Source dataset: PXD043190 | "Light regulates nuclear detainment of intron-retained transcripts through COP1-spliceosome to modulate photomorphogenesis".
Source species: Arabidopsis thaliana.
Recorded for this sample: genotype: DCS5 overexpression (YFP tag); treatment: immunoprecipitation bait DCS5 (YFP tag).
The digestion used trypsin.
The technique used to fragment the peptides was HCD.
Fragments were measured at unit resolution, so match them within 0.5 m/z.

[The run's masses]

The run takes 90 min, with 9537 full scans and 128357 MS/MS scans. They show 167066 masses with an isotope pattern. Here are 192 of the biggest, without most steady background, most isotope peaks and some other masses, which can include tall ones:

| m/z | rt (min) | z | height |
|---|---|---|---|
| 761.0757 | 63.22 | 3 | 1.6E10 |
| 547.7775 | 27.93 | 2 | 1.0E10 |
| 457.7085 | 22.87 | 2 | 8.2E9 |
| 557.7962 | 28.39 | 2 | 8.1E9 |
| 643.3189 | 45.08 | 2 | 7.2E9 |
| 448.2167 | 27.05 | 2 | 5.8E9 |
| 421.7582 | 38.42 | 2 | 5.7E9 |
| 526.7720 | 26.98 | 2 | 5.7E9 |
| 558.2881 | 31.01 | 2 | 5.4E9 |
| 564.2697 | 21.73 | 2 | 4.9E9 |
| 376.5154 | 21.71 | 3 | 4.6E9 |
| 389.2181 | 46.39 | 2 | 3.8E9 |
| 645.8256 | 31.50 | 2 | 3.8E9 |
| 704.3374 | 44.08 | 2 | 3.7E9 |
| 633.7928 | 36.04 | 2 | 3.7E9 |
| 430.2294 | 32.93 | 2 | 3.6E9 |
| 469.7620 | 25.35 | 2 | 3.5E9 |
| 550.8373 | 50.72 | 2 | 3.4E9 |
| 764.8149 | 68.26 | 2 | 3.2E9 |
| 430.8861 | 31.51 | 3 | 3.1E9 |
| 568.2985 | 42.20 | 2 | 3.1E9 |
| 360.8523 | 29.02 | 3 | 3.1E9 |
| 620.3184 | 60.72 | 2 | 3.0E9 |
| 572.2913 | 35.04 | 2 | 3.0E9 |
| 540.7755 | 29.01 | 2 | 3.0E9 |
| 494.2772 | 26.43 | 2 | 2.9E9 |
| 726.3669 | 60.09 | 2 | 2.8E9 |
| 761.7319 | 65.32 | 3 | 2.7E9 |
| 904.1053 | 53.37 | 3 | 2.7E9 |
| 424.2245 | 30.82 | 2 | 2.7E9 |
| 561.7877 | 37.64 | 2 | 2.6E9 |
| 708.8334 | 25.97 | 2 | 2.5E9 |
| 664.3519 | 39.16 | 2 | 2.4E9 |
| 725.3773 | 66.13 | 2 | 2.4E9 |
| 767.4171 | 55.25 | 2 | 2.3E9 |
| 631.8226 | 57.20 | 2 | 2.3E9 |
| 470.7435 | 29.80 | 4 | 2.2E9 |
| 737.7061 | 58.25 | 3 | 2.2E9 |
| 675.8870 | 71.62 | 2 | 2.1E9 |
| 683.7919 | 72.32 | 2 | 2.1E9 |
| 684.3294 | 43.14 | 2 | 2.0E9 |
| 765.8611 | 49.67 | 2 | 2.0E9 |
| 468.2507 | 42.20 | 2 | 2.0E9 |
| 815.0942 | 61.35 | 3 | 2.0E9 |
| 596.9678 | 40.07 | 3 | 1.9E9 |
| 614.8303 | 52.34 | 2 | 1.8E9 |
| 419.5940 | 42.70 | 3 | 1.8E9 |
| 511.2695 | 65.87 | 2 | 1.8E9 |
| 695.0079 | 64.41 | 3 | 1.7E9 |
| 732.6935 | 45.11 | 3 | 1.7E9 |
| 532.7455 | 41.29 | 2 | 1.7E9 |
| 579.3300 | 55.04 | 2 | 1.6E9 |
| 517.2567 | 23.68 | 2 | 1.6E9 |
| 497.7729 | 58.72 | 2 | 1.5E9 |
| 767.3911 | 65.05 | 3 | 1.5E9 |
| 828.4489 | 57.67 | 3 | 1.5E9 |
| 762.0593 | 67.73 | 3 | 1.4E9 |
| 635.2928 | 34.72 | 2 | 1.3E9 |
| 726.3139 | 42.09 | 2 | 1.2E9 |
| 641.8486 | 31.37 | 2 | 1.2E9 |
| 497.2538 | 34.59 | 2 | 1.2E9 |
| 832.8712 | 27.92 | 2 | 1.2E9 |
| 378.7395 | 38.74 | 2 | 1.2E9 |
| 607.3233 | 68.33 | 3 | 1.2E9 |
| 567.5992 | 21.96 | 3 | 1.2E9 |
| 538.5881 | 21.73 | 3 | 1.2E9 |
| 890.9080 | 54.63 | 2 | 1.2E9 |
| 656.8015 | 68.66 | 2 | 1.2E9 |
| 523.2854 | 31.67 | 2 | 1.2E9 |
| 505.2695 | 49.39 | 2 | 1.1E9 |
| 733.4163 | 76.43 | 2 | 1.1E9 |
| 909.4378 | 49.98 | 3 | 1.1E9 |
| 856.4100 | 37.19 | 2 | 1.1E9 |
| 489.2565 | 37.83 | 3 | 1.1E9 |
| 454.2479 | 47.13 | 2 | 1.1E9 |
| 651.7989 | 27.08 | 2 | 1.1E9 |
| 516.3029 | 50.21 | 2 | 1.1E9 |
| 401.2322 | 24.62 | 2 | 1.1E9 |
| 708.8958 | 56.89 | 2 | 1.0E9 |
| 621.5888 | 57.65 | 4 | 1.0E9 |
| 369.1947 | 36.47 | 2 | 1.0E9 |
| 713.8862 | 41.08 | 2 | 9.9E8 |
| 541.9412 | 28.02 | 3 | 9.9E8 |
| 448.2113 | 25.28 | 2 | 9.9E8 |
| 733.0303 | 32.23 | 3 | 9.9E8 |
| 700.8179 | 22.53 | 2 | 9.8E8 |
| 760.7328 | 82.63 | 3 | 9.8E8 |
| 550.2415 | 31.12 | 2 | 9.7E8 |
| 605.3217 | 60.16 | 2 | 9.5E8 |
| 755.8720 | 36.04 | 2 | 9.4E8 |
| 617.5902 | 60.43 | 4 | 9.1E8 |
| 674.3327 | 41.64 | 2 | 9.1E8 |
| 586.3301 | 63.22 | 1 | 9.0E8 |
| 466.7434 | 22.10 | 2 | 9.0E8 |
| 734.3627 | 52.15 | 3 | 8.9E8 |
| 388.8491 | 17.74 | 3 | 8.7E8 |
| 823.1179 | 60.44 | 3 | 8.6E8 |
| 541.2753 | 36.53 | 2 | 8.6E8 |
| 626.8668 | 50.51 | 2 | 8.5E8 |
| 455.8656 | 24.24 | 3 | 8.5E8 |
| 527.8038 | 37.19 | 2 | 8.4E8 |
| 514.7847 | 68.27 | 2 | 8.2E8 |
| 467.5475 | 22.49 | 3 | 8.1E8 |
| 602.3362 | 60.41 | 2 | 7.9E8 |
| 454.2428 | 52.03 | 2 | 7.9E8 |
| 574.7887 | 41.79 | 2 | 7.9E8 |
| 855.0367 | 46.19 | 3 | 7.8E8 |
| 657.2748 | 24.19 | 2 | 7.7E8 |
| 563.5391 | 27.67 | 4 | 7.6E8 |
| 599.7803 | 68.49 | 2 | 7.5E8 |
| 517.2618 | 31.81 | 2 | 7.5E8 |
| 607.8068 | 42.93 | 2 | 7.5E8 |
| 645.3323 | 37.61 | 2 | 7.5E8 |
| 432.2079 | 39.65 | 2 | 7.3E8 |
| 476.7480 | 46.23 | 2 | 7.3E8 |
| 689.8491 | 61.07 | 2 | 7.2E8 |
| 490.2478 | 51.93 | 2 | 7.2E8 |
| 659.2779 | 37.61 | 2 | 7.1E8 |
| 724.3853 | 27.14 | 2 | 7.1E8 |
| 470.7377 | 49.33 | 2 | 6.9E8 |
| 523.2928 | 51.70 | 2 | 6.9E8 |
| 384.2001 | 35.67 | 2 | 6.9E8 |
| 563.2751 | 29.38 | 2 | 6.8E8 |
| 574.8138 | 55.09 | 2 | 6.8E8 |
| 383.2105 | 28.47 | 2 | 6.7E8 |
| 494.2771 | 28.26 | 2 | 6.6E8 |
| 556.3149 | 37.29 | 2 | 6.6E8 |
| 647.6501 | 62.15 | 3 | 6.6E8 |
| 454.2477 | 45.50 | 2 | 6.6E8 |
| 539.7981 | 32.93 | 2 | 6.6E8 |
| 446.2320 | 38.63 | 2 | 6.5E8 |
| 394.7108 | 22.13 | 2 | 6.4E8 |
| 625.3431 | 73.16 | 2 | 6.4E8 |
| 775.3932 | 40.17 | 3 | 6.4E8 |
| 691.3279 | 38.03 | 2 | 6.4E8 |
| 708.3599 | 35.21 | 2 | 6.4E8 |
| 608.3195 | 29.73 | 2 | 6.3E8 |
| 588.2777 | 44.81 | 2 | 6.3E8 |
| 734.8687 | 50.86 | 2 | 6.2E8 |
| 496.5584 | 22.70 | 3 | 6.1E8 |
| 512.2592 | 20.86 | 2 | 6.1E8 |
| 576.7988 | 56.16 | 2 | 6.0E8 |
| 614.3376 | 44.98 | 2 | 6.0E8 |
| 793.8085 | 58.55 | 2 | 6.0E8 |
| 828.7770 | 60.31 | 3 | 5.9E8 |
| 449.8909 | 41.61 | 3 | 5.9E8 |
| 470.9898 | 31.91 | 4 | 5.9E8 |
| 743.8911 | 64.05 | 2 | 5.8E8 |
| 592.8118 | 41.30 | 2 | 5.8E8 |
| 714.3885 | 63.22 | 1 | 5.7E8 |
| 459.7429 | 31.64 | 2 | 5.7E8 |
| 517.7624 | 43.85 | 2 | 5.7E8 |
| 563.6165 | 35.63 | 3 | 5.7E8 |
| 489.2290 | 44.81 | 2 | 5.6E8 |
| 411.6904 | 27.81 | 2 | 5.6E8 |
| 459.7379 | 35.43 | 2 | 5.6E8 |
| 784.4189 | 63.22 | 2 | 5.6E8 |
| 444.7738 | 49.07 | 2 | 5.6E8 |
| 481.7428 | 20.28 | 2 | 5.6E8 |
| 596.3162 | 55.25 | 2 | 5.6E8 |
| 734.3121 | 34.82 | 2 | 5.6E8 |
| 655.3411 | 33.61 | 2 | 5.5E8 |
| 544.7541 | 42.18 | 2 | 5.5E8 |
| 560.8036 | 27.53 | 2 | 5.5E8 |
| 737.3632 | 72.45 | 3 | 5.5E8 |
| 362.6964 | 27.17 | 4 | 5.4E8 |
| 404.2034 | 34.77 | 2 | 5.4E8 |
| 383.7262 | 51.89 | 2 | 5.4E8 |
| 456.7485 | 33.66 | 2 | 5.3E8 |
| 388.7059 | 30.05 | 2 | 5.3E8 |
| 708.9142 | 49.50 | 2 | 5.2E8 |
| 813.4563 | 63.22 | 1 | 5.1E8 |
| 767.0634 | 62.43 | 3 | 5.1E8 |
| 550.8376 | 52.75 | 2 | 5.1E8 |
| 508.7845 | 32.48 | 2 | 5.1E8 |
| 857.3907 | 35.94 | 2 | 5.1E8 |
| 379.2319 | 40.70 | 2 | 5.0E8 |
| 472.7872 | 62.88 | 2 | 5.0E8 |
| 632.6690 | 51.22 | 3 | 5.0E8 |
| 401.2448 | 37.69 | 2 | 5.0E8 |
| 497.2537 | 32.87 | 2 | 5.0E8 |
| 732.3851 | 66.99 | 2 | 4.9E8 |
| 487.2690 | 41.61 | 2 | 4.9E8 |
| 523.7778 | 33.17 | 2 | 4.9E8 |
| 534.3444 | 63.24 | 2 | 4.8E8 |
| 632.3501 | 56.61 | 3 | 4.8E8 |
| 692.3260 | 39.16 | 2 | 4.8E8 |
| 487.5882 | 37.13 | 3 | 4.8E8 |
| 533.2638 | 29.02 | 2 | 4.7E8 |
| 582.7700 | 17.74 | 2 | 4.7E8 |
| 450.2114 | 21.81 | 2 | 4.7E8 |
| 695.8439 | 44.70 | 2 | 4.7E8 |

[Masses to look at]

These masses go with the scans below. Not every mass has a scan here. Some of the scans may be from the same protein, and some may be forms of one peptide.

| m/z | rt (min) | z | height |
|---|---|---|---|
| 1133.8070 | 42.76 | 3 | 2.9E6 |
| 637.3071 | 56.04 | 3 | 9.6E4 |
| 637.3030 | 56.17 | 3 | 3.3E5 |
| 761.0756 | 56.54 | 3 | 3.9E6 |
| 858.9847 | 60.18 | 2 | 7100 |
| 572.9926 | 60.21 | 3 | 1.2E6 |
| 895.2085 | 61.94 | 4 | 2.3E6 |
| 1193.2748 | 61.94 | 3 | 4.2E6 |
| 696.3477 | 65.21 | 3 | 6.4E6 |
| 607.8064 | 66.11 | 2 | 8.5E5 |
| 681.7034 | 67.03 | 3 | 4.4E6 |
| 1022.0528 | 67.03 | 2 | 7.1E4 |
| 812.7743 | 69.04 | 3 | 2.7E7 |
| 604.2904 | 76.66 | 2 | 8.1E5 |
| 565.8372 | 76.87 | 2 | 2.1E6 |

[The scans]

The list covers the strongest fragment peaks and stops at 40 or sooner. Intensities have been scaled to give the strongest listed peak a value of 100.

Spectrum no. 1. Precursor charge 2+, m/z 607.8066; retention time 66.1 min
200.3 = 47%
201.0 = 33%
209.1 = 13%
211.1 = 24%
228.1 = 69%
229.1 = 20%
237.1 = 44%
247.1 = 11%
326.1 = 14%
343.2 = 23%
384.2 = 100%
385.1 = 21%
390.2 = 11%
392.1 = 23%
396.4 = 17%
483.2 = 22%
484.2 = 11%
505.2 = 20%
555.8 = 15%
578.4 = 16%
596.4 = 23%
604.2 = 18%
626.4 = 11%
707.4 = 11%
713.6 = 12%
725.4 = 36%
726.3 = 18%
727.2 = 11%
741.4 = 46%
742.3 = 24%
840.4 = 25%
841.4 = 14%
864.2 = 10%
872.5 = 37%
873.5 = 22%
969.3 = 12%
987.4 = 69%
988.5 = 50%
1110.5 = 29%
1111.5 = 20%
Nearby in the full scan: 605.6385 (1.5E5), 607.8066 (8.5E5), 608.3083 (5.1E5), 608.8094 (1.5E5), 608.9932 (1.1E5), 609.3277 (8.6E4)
Ions assigned: 384.2 -> y3 | 228.1 -> b2 | 987.4 -> y8 | 988.5 -> y8 M+1 | 200.3 -> a2 | 872.5 -> y7 | 725.4 -> y6 | 211.1 -> b2-NH3 | 596.4 -> y5 | 343.2 -> b3 | 483.2 -> y4 | 873.5 -> y7 M+1 | 385.1 -> y3 M+1 | 726.3 -> y6 M+1 | 578.4 -> y5-H2O | 326.1 -> b3-NH3 | 707.4 -> y6-H2O | 247.1 -> y2
Proposed peptide: NLDFELVHVE (99%)
From: Glutathione S-transferase F2 (GSTF2, P46422) (or a close relative)

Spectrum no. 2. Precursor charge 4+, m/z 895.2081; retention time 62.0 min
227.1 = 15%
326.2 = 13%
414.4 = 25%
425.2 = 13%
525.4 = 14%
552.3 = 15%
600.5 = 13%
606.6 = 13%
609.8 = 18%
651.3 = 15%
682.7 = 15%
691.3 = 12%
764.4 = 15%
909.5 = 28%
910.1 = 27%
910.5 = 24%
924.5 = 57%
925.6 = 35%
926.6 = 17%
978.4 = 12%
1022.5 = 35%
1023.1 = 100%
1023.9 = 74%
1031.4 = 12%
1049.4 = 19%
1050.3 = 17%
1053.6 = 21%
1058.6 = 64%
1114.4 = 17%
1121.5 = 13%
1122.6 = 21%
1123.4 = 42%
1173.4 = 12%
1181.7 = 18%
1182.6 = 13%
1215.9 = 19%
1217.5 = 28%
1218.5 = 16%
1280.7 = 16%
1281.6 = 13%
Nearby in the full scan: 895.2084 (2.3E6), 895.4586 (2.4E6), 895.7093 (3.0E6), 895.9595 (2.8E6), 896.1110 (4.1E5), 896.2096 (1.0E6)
Ions assigned: 1023.1 -> y19++ | 1058.6 -> y20++ | 924.5 -> y9 | 925.6 -> y9 M+1 | 1217.5 -> b14-H2O | 909.5 -> y17++ | 414.4 -> y4 or y8++ | 1053.6 -> y10 | 1122.6 -> y21++ | 1049.4 -> b12 | 1215.9 -> y23++ | 1181.7 -> y11 | 1218.5 -> b14-H2O M+1 | 1280.7 -> y12 | 525.4 -> b12++ | 1182.6 -> y11 M+1 | 1281.6 -> y12 M+1 | 691.3 -> b8-H2O | 978.4 -> b11 | 1031.4 -> b12-H2O
Proposed peptide: SSDSGSTSPTAAVSVEAPEPVEVIVKEPPQSTPAVK (90%)
From: Light-harvesting complex-like protein 3 isotype 1, chloroplastic (LIL3.1, Q9SYX1)

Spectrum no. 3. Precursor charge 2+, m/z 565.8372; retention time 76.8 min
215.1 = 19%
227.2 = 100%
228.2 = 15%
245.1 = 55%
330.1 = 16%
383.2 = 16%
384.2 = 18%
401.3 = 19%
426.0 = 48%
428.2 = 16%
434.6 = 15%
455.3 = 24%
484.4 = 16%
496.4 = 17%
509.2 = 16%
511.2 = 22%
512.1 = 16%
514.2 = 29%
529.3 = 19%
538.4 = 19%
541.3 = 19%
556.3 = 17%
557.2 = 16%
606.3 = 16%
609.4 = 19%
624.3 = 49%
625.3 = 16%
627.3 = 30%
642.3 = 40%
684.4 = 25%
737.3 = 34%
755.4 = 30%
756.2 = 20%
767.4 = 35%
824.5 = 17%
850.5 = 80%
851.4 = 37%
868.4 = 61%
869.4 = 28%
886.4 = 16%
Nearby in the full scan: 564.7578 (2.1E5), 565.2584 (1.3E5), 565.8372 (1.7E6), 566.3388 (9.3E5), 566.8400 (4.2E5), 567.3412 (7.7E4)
Ions assigned: 227.2 -> b2 | 868.4 -> b9-H2O | 245.1 -> y2 | 767.4 -> b8-H2O | 627.3 -> b6 | 869.4 -> b9-H2O M+1 | 684.4 -> b7 | 455.3 -> b4 | 538.4 -> b5-H2O | 609.4 -> b6-H2O | 556.3 -> b5 | 886.4 -> b9
Proposed peptide: LLLDTAGTTIL (99%)
From: Initiation factor 4F subunit (DUF1350) (T18D12_110, Q9M236)

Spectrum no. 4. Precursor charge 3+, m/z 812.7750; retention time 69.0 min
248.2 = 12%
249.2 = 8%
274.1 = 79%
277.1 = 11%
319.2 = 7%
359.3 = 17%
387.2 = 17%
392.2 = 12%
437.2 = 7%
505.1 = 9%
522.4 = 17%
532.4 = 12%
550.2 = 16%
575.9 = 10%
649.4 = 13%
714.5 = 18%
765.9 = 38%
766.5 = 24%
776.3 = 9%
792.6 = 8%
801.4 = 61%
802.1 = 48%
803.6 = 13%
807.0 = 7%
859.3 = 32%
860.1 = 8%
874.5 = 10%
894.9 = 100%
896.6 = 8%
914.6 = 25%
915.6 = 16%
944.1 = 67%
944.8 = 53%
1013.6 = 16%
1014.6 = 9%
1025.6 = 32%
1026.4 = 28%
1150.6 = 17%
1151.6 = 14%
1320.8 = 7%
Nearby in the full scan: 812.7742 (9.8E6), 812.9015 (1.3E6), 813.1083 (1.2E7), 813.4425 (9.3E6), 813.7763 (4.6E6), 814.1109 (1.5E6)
Ions assigned: 894.9 -> y19++ | 274.1 -> b3 | 944.1 -> y20++ | 801.4 -> y9 | 765.9 -> y16++ | 859.3 -> y18++ | 1025.6 -> y21++ | 914.6 -> y10 | 714.5 -> y8 | 359.3 -> a4 | 387.2 -> b4 | 1150.6 -> y12 | 915.6 -> y10 M+1 | 1013.6 -> y11 | 550.2 -> b5 | 1151.6 -> y12 M+1 | 649.4 -> b6 | 248.2 -> y2 | 575.9 -> y12++ | 1014.6 -> y11 M+1 | 792.6 -> y17-H2O++ | 896.6 -> y10-H2O | 319.2 -> y3 | 1320.8 -> y14 | 807.0 -> parent-H2O+++
Proposed peptide: TGDLYVADAPLGLHVISPAGGLATK (99%)
From: Protein STRICTOSIDINE SYNTHASE-LIKE 12 (SSL12, P94111)

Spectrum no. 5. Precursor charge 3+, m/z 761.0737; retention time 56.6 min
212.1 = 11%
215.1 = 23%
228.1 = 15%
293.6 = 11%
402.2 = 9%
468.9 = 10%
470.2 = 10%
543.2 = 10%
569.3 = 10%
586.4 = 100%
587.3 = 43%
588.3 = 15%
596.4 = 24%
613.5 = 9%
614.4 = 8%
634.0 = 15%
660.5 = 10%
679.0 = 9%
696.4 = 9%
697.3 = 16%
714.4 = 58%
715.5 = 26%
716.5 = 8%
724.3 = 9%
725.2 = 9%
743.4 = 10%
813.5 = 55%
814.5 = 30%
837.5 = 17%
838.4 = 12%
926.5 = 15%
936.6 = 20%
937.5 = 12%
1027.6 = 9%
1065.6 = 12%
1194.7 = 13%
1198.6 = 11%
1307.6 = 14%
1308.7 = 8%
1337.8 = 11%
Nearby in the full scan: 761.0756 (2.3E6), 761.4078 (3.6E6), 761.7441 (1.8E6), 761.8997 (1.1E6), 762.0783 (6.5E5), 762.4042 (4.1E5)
Ions assigned: 586.4 -> y4 or b6 | 837.5 -> y6 | 293.6 -> y4++ or b6++ | 212.1 -> y3++ | 569.3 -> b6-NH3 or y4-NH3 | 613.5 -> y9++
Proposed peptide: SLINGTTKQLFLQHNYFTR (30%)
From: Leucine-rich repeat-containing N-terminal plant-type domain-containing protein (At3g17640, A0A5S9XD31), if the peptide is right

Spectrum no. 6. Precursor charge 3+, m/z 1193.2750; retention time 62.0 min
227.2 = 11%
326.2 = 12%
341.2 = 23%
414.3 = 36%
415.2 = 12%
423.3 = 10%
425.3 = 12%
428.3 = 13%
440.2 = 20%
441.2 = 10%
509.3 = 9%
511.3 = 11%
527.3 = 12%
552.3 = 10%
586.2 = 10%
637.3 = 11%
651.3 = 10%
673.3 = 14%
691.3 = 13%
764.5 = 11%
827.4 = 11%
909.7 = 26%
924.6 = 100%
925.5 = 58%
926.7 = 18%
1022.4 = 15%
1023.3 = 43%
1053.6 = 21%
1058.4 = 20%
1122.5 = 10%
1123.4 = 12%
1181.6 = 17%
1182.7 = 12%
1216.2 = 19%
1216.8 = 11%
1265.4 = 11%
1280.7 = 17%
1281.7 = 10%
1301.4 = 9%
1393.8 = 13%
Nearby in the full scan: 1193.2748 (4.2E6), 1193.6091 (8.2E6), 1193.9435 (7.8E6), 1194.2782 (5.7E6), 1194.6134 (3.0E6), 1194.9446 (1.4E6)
Same neutral mass as scan 2, in a different charge state and at about the same time. Recurring here: that scan's y9, y10, y11, y12, y17++, y20++ and y21++.
Ions assigned: 924.6 -> y9 | 925.5 -> y9 M+1 | 414.3 -> y4 | 909.7 -> y17++ | 1053.6 -> y10 | 1058.4 -> y20++ | 1181.6 -> y11 | 1280.7 -> y12 | 1022.4 -> y19++ | 691.3 -> b8-H2O | 1393.8 -> y13 | 415.2 -> y4 M+1 | 527.3 -> y10++ | 1182.7 -> y11 M+1 | 1265.4 -> y24++ | 827.4 -> y8 | 1281.7 -> y12 M+1 | 1122.5 -> y21++
Proposed peptide: SSDSGSTSPTAAVSVEAPEPVEVIVKEPPQSTPAVK (90%)
From: Light-harvesting complex-like protein 3 isotype 1, chloroplastic (LIL3.1, Q9SYX1)

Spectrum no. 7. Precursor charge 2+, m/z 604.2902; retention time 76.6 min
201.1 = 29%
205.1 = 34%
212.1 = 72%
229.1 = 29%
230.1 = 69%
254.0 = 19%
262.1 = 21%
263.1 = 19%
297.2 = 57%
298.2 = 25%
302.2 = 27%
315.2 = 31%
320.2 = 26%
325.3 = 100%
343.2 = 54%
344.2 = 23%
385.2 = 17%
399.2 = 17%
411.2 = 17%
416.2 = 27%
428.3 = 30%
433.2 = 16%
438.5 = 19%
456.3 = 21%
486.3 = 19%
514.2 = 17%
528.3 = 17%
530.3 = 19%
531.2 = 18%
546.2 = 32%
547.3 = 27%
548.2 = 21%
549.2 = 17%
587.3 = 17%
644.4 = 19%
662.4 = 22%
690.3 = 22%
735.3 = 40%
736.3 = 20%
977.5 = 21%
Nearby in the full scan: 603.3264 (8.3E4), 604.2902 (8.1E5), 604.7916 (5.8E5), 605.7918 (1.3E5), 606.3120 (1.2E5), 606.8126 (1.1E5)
Ions assigned: 325.3 -> b4-H2O | 212.1 -> b3-H2O | 230.1 -> b3 | 343.2 -> b4 | 205.1 -> y1 | 315.2 -> a4 | 416.2 -> y3-NH3 | 302.2 -> y2-NH3 | 456.3 -> b5 | 433.2 -> y3
Proposed peptide: AASLIGDFNNW (95%)
From: 1,4-alpha-glucan-branching enzyme 2-2, chloroplastic/amyloplastic (SBE2.2, Q9LZS3) (or a close relative)

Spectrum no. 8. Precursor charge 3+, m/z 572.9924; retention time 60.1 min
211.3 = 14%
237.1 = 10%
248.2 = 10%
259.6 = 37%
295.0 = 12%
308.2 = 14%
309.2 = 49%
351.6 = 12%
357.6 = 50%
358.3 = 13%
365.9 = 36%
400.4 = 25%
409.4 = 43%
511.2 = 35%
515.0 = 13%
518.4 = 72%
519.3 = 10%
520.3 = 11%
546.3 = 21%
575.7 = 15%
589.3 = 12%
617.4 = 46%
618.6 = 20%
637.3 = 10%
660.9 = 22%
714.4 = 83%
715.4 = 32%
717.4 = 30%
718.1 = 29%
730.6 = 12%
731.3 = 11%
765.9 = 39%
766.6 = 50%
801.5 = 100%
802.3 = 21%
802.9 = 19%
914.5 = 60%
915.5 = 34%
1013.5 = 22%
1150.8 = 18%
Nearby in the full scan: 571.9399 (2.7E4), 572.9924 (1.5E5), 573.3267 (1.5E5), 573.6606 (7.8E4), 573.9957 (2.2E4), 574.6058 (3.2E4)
Against scan 4, the neutral mass is about 719.35 Da lighter. The peaks in common include scan 4's y2, y8, y10, y11, y12++ and y16++.
Ions assigned: 801.5 -> y9 or y17++ | 714.4 -> y8 | 914.5 -> y10 | 309.2 -> y7++ | 617.4 -> y7 | 765.9 -> y16++ | 511.2 -> y16+++ | 915.5 -> y10 M+1 | 715.4 -> y8 M+1 | 717.4 -> y15++ | 1013.5 -> y11 | 660.9 -> y14++ | 546.3 -> y6 | 618.6 -> y7 M+1 | 575.7 -> y12++ | 248.2 -> y2
Proposed peptide: DAPLGLHVISPAGGLATK (99%)
From: Protein STRICTOSIDINE SYNTHASE-LIKE 12 (SSL12, P94111)

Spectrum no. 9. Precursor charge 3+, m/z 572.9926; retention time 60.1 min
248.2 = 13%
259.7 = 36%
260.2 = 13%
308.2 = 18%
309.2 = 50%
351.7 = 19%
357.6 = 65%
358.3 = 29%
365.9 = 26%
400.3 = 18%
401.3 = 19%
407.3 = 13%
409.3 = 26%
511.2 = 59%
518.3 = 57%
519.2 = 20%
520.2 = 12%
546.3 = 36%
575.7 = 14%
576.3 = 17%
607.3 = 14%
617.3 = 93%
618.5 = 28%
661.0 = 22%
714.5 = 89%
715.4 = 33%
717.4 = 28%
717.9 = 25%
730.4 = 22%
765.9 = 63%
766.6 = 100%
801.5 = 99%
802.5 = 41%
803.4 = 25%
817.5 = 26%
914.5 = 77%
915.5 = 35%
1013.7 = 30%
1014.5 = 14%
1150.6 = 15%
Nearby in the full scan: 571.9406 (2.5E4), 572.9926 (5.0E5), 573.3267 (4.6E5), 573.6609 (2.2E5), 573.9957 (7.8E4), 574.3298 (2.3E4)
The same precursor as scan 8 and at about the same time. Recurring here: scan 8's y7++, y8, y10, y11, y14++, y15++, y16++ and y16+++.
Ions assigned: 801.5 -> y17++ or y9 | 617.3 -> y7 | 714.5 -> y8 | 914.5 -> y10 | 357.6 -> y8++ | 765.9 -> y16++ | 511.2 -> y16+++ | 309.2 -> y7++ | 546.3 -> y6 | 915.5 -> y10 M+1 | 715.4 -> y8 M+1 | 1013.7 -> y11 | 717.4 -> y15++ | 618.5 -> y7 M+1 | 661.0 -> y14++ | 401.3 -> y9++ | 576.3 -> y12++ | 1150.6 -> y12 | 1014.5 -> y11 M+1 | 248.2 -> y2
Proposed peptide: DAPLGLHVISPAGGLATK (99%)
From: Protein STRICTOSIDINE SYNTHASE-LIKE 12 (SSL12, P94111)

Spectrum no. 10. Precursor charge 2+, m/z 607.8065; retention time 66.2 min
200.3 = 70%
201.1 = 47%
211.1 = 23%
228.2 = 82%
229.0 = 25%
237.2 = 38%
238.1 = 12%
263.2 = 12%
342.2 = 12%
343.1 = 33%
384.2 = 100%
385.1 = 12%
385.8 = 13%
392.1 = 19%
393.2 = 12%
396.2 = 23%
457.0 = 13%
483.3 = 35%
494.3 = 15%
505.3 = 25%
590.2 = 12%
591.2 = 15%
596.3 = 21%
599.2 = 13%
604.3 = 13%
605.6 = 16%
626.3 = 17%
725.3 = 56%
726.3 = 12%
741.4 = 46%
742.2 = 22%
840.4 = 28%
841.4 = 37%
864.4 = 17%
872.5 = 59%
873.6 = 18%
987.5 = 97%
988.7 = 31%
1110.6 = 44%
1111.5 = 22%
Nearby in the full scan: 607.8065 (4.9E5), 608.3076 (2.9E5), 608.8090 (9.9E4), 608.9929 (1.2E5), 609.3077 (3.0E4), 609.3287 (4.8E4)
The same precursor as scan 1 and at about the same time. Recurring here: scan 1's b2, b3, y3, y4, y5, y6, y7 and y8.
Ions assigned: 384.2 -> y3 | 987.5 -> y8 | 228.2 -> b2 | 200.3 -> a2 | 872.5 -> y7 | 725.3 -> y6 | 483.3 -> y4 | 343.1 -> b3 | 988.7 -> y8 M+1 | 211.1 -> b2-NH3 | 596.3 -> y5 | 873.6 -> y7 M+1 | 494.3 -> y8++ | 726.3 -> y6 M+1 | 385.1 -> y3 M+1
Proposed peptide: NLDFELVHVE (99%)
From: Glutathione S-transferase F2 (GSTF2, P46422) (or a close relative)

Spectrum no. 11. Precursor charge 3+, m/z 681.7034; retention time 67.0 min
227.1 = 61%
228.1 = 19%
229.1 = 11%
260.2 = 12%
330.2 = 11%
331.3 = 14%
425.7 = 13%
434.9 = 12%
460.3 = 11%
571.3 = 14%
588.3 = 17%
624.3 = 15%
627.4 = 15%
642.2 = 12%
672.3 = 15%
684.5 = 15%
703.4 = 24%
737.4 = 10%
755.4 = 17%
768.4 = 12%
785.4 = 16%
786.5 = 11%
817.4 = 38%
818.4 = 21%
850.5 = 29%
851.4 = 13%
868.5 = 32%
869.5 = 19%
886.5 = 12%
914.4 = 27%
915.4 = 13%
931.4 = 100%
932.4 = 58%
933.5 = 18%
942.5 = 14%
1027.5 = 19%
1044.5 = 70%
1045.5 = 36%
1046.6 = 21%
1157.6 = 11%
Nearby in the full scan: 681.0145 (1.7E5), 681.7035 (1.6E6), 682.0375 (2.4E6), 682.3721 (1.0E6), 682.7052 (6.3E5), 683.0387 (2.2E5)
Relative to scan 3, this peptide measures about 912.43 Da heavier. Shared peaks include scan 3's b2, b6, b7 and b9. Moved by the same mass: scan 3's y2 to 1157.6 (y10 here).
Ions assigned: 931.4 -> y8 | 1044.5 -> y9 | 227.1 -> b2 | 932.4 -> y8 M+1 | 817.4 -> y7 | 1045.5 -> y9 M+1 | 868.5 -> b9-H2O | 914.4 -> y8-NH3 | 703.4 -> y6 | 818.4 -> y7 M+1 | 1027.5 -> y9-NH3 | 869.5 -> b9-H2O M+1 | 588.3 -> y5 | 785.4 -> b8 | 684.5 -> b7 | 627.4 -> b6 | 571.3 -> y5-NH3 | 331.3 -> y3 | 915.4 -> y8-NH3 M+1 | 886.5 -> b9 | 434.9 -> b9-H2O++ | 260.2 -> y2 | 1157.6 -> y10 | 460.3 -> y4
Proposed peptide: LLLDTAGTTILNNDQEALK (99%)
From: Initiation factor 4F subunit (DUF1350) (T18D12_110, Q9M236)

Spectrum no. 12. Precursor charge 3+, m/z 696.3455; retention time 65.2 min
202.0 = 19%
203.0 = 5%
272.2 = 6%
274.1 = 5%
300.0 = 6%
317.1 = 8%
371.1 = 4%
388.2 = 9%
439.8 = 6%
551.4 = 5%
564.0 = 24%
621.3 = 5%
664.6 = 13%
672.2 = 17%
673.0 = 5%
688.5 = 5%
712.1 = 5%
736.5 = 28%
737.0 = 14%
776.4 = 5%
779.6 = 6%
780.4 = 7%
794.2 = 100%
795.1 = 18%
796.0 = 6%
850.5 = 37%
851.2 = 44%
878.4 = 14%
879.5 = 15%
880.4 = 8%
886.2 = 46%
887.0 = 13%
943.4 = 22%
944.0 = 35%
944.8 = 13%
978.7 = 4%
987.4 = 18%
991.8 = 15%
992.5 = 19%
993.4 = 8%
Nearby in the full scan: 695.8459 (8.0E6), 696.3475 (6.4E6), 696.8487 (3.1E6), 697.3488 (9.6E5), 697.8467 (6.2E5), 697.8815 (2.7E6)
Ions assigned: 794.2 -> y13++ | 886.2 -> y15++ | 850.5 -> y14++ | 736.5 -> y12++ | 564.0 -> y9++ | 943.4 -> y16++ or b9-H2O | 202.0 -> b2 | 987.4 -> y17++ | 672.2 -> y11++ | 388.2 -> b4 | 317.1 -> b3 | 272.2 -> y2 | 300.0 -> b3-NH3 | 621.3 -> y10++ | 371.1 -> b4-NH3
Proposed peptide: NSDAIDETDLLEETLRPR (99%)
From: Initiation factor 4F subunit (DUF1350) (T18D12_110, Q9M236)

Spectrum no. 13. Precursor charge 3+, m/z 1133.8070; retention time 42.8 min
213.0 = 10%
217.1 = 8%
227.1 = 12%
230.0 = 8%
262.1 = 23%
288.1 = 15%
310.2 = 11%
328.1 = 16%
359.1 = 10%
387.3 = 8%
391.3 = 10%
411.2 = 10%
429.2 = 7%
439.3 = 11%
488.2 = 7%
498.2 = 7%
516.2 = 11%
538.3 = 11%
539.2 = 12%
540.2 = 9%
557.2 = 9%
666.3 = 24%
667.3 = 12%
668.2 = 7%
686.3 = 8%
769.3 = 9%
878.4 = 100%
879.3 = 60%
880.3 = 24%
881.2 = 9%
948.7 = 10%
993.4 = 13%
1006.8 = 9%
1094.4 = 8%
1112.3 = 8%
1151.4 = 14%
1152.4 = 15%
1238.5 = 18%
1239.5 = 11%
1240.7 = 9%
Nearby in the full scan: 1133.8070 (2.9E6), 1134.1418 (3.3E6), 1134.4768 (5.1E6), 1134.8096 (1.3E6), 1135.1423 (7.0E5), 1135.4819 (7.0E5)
Ions assigned: 878.4 -> y7 | 879.3 -> y7 M+1 | 666.3 -> y5 | 262.1 -> y2 | 1238.5 -> y11 | 288.1 -> b3 | 1151.4 -> y10 | 993.4 -> y8 | 667.3 -> y5 M+1 | 538.3 -> y4 | 516.2 -> b5 | 1239.5 -> y11 M+1 | 391.3 -> y3 | 1094.4 -> y9 | 1112.3 -> y20++ | 387.3 -> b4 | 686.3 -> b7-H2O | 498.2 -> b5-H2O
Proposed peptide: ATDVESTEDTQPDPETTQSESGTDPDQFESR (90%)
From: hypothetical protein (At3g12345, A0A384KES6)

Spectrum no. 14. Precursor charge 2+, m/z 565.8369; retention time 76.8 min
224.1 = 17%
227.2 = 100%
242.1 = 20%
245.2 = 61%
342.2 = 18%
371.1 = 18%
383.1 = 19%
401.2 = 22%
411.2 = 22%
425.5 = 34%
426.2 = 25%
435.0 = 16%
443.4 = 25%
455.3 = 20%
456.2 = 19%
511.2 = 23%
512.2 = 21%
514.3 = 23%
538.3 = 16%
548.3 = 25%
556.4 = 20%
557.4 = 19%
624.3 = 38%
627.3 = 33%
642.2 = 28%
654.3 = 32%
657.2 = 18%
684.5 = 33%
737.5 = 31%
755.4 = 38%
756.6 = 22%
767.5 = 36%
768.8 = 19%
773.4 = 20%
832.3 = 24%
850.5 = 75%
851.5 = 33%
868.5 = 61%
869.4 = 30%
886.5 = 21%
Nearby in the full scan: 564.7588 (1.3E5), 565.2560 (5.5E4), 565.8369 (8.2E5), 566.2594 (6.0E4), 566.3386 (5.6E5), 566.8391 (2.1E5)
The same precursor as scan 3 and at about the same time. Recurring here: scan 3's b2, b4, b5, b6, b7, b9 and y2.
Ions assigned: 227.2 -> b2 | 245.2 -> y2 | 868.5 -> b9-H2O | 767.5 -> b8-H2O | 627.3 -> b6 | 684.5 -> b7 | 869.4 -> b9-H2O M+1 | 886.5 -> b9 | 773.4 -> y8-H2O | 455.3 -> b4 | 556.4 -> b5 | 538.3 -> b5-H2O
Proposed peptide: LLLDTAGTTIL (99%)
From: Initiation factor 4F subunit (DUF1350) (T18D12_110, Q9M236)

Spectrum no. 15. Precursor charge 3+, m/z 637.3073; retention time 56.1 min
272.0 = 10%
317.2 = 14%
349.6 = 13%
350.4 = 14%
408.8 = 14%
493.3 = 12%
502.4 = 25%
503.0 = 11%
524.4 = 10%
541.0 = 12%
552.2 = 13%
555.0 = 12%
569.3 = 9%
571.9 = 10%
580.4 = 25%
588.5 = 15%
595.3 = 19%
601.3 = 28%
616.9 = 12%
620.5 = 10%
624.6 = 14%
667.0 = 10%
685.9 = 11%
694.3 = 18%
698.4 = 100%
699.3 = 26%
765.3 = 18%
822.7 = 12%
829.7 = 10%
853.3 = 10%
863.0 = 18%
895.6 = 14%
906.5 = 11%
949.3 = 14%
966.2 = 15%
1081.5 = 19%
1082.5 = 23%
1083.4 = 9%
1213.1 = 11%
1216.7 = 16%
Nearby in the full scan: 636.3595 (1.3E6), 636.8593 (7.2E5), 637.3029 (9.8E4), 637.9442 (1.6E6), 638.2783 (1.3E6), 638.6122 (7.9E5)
Ions assigned: 698.4 -> y6 | 601.3 -> y5 | 699.3 -> y6 M+1 | 580.4 -> y10++ | 502.4 -> y4 | 595.3 -> b6 | 1081.5 -> b11 | 694.3 -> b7 | 1216.7 -> y11
Proposed peptide: DADGVHVGQSDMPVDLVR (90%)
From: Thiamine biosynthetic bifunctional enzyme TH1, chloroplastic (TH1, Q5M731)

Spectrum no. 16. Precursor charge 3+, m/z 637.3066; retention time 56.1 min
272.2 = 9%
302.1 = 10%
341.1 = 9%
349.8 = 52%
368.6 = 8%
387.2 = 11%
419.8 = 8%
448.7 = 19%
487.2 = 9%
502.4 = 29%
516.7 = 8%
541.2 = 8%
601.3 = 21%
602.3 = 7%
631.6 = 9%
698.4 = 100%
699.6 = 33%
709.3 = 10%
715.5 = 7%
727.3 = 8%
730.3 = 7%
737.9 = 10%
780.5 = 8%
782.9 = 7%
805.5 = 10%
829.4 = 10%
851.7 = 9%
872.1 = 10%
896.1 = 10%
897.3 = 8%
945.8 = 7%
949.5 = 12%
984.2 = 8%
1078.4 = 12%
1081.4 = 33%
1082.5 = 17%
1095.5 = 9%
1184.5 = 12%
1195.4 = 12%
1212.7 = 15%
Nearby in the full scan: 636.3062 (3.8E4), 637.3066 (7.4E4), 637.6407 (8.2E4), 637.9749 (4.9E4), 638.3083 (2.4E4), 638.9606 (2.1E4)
Same precursor as scan 15 and at about the same time. Shared peaks include that scan's b11, y4, y5 and y6.
Ions assigned: 698.4 -> y6 | 349.8 -> y6++ | 1081.4 -> b11 | 502.4 -> y4 | 601.3 -> y5 | 1082.5 -> b11 M+1 | 1195.4 -> b12-NH3 | 387.2 -> y3 | 829.4 -> y7 | 302.1 -> b3 | 341.1 -> b4-H2O | 631.6 -> parent-H2O+++ | 541.2 -> b11++ | 727.3 -> y13++ | 516.7 -> y9++ | 602.3 -> y5 M+1
Proposed peptide: DADGVHVGQSDMPVDLVR (90%)
From: Thiamine biosynthetic bifunctional enzyme TH1, chloroplastic (TH1, Q5M731)

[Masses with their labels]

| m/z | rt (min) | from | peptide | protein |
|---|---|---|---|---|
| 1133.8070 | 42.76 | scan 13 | ATDVESTEDTQPDPETTQSESGTDPDQFESR | hypothetical protein (A0A384KES6) |
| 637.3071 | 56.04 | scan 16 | DADGVHVGQSDMPVDLVR | TH1 |
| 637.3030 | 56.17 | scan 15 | DADGVHVGQSDMPVDLVR | TH1 |
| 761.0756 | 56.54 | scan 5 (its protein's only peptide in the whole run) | SLINGTTKQLFLQHNYFTR (only a guess) | Leucine-rich repeat-containing N-terminal plant-type domain-containing protein (A0A5S9XD31), if the peptide is right (rests on one peptide) |
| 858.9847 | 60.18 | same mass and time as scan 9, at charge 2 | DAPLGLHVISPAGGLATK | SSL12 |
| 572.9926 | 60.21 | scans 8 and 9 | DAPLGLHVISPAGGLATK | SSL12 |
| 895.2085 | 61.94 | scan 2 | SSDSGSTSPTAAVSVEAPEPVEVIVKEPPQSTPAVK | LIL3.1 |
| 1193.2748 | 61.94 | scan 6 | SSDSGSTSPTAAVSVEAPEPVEVIVKEPPQSTPAVK | LIL3.1 |
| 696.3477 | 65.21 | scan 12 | NSDAIDETDLLEETLRPR | Initiation factor 4F subunit (DUF1350) (Q9M236) |
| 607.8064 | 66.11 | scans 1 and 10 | NLDFELVHVE | GSTF2 (or a close relative) |
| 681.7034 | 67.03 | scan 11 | LLLDTAGTTILNNDQEALK | Initiation factor 4F subunit (DUF1350) (Q9M236) |
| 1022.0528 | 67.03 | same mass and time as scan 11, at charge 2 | LLLDTAGTTILNNDQEALK | Initiation factor 4F subunit (DUF1350) (Q9M236) |
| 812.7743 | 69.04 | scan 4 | TGDLYVADAPLGLHVISPAGGLATK | SSL12 |
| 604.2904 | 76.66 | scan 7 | AASLIGDFNNW | SBE2.2 (or a close relative) |
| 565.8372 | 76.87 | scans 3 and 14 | LLLDTAGTTIL | Initiation factor 4F subunit (DUF1350) (Q9M236) |

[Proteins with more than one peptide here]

- Scans 3, 11, 12 and 14: 3 peptides of Initiation factor 4F subunit (DUF1350) (T18D12_110, Q9M236). These scans cover residues 222-240 and 289-306 of its 373 residues.
- Scans 4, 8 and 9: 2 peptides of Protein STRICTOSIDINE SYNTHASE-LIKE 12 (SSL12, P94111). These scans cover residues 108-132 of its 335 residues.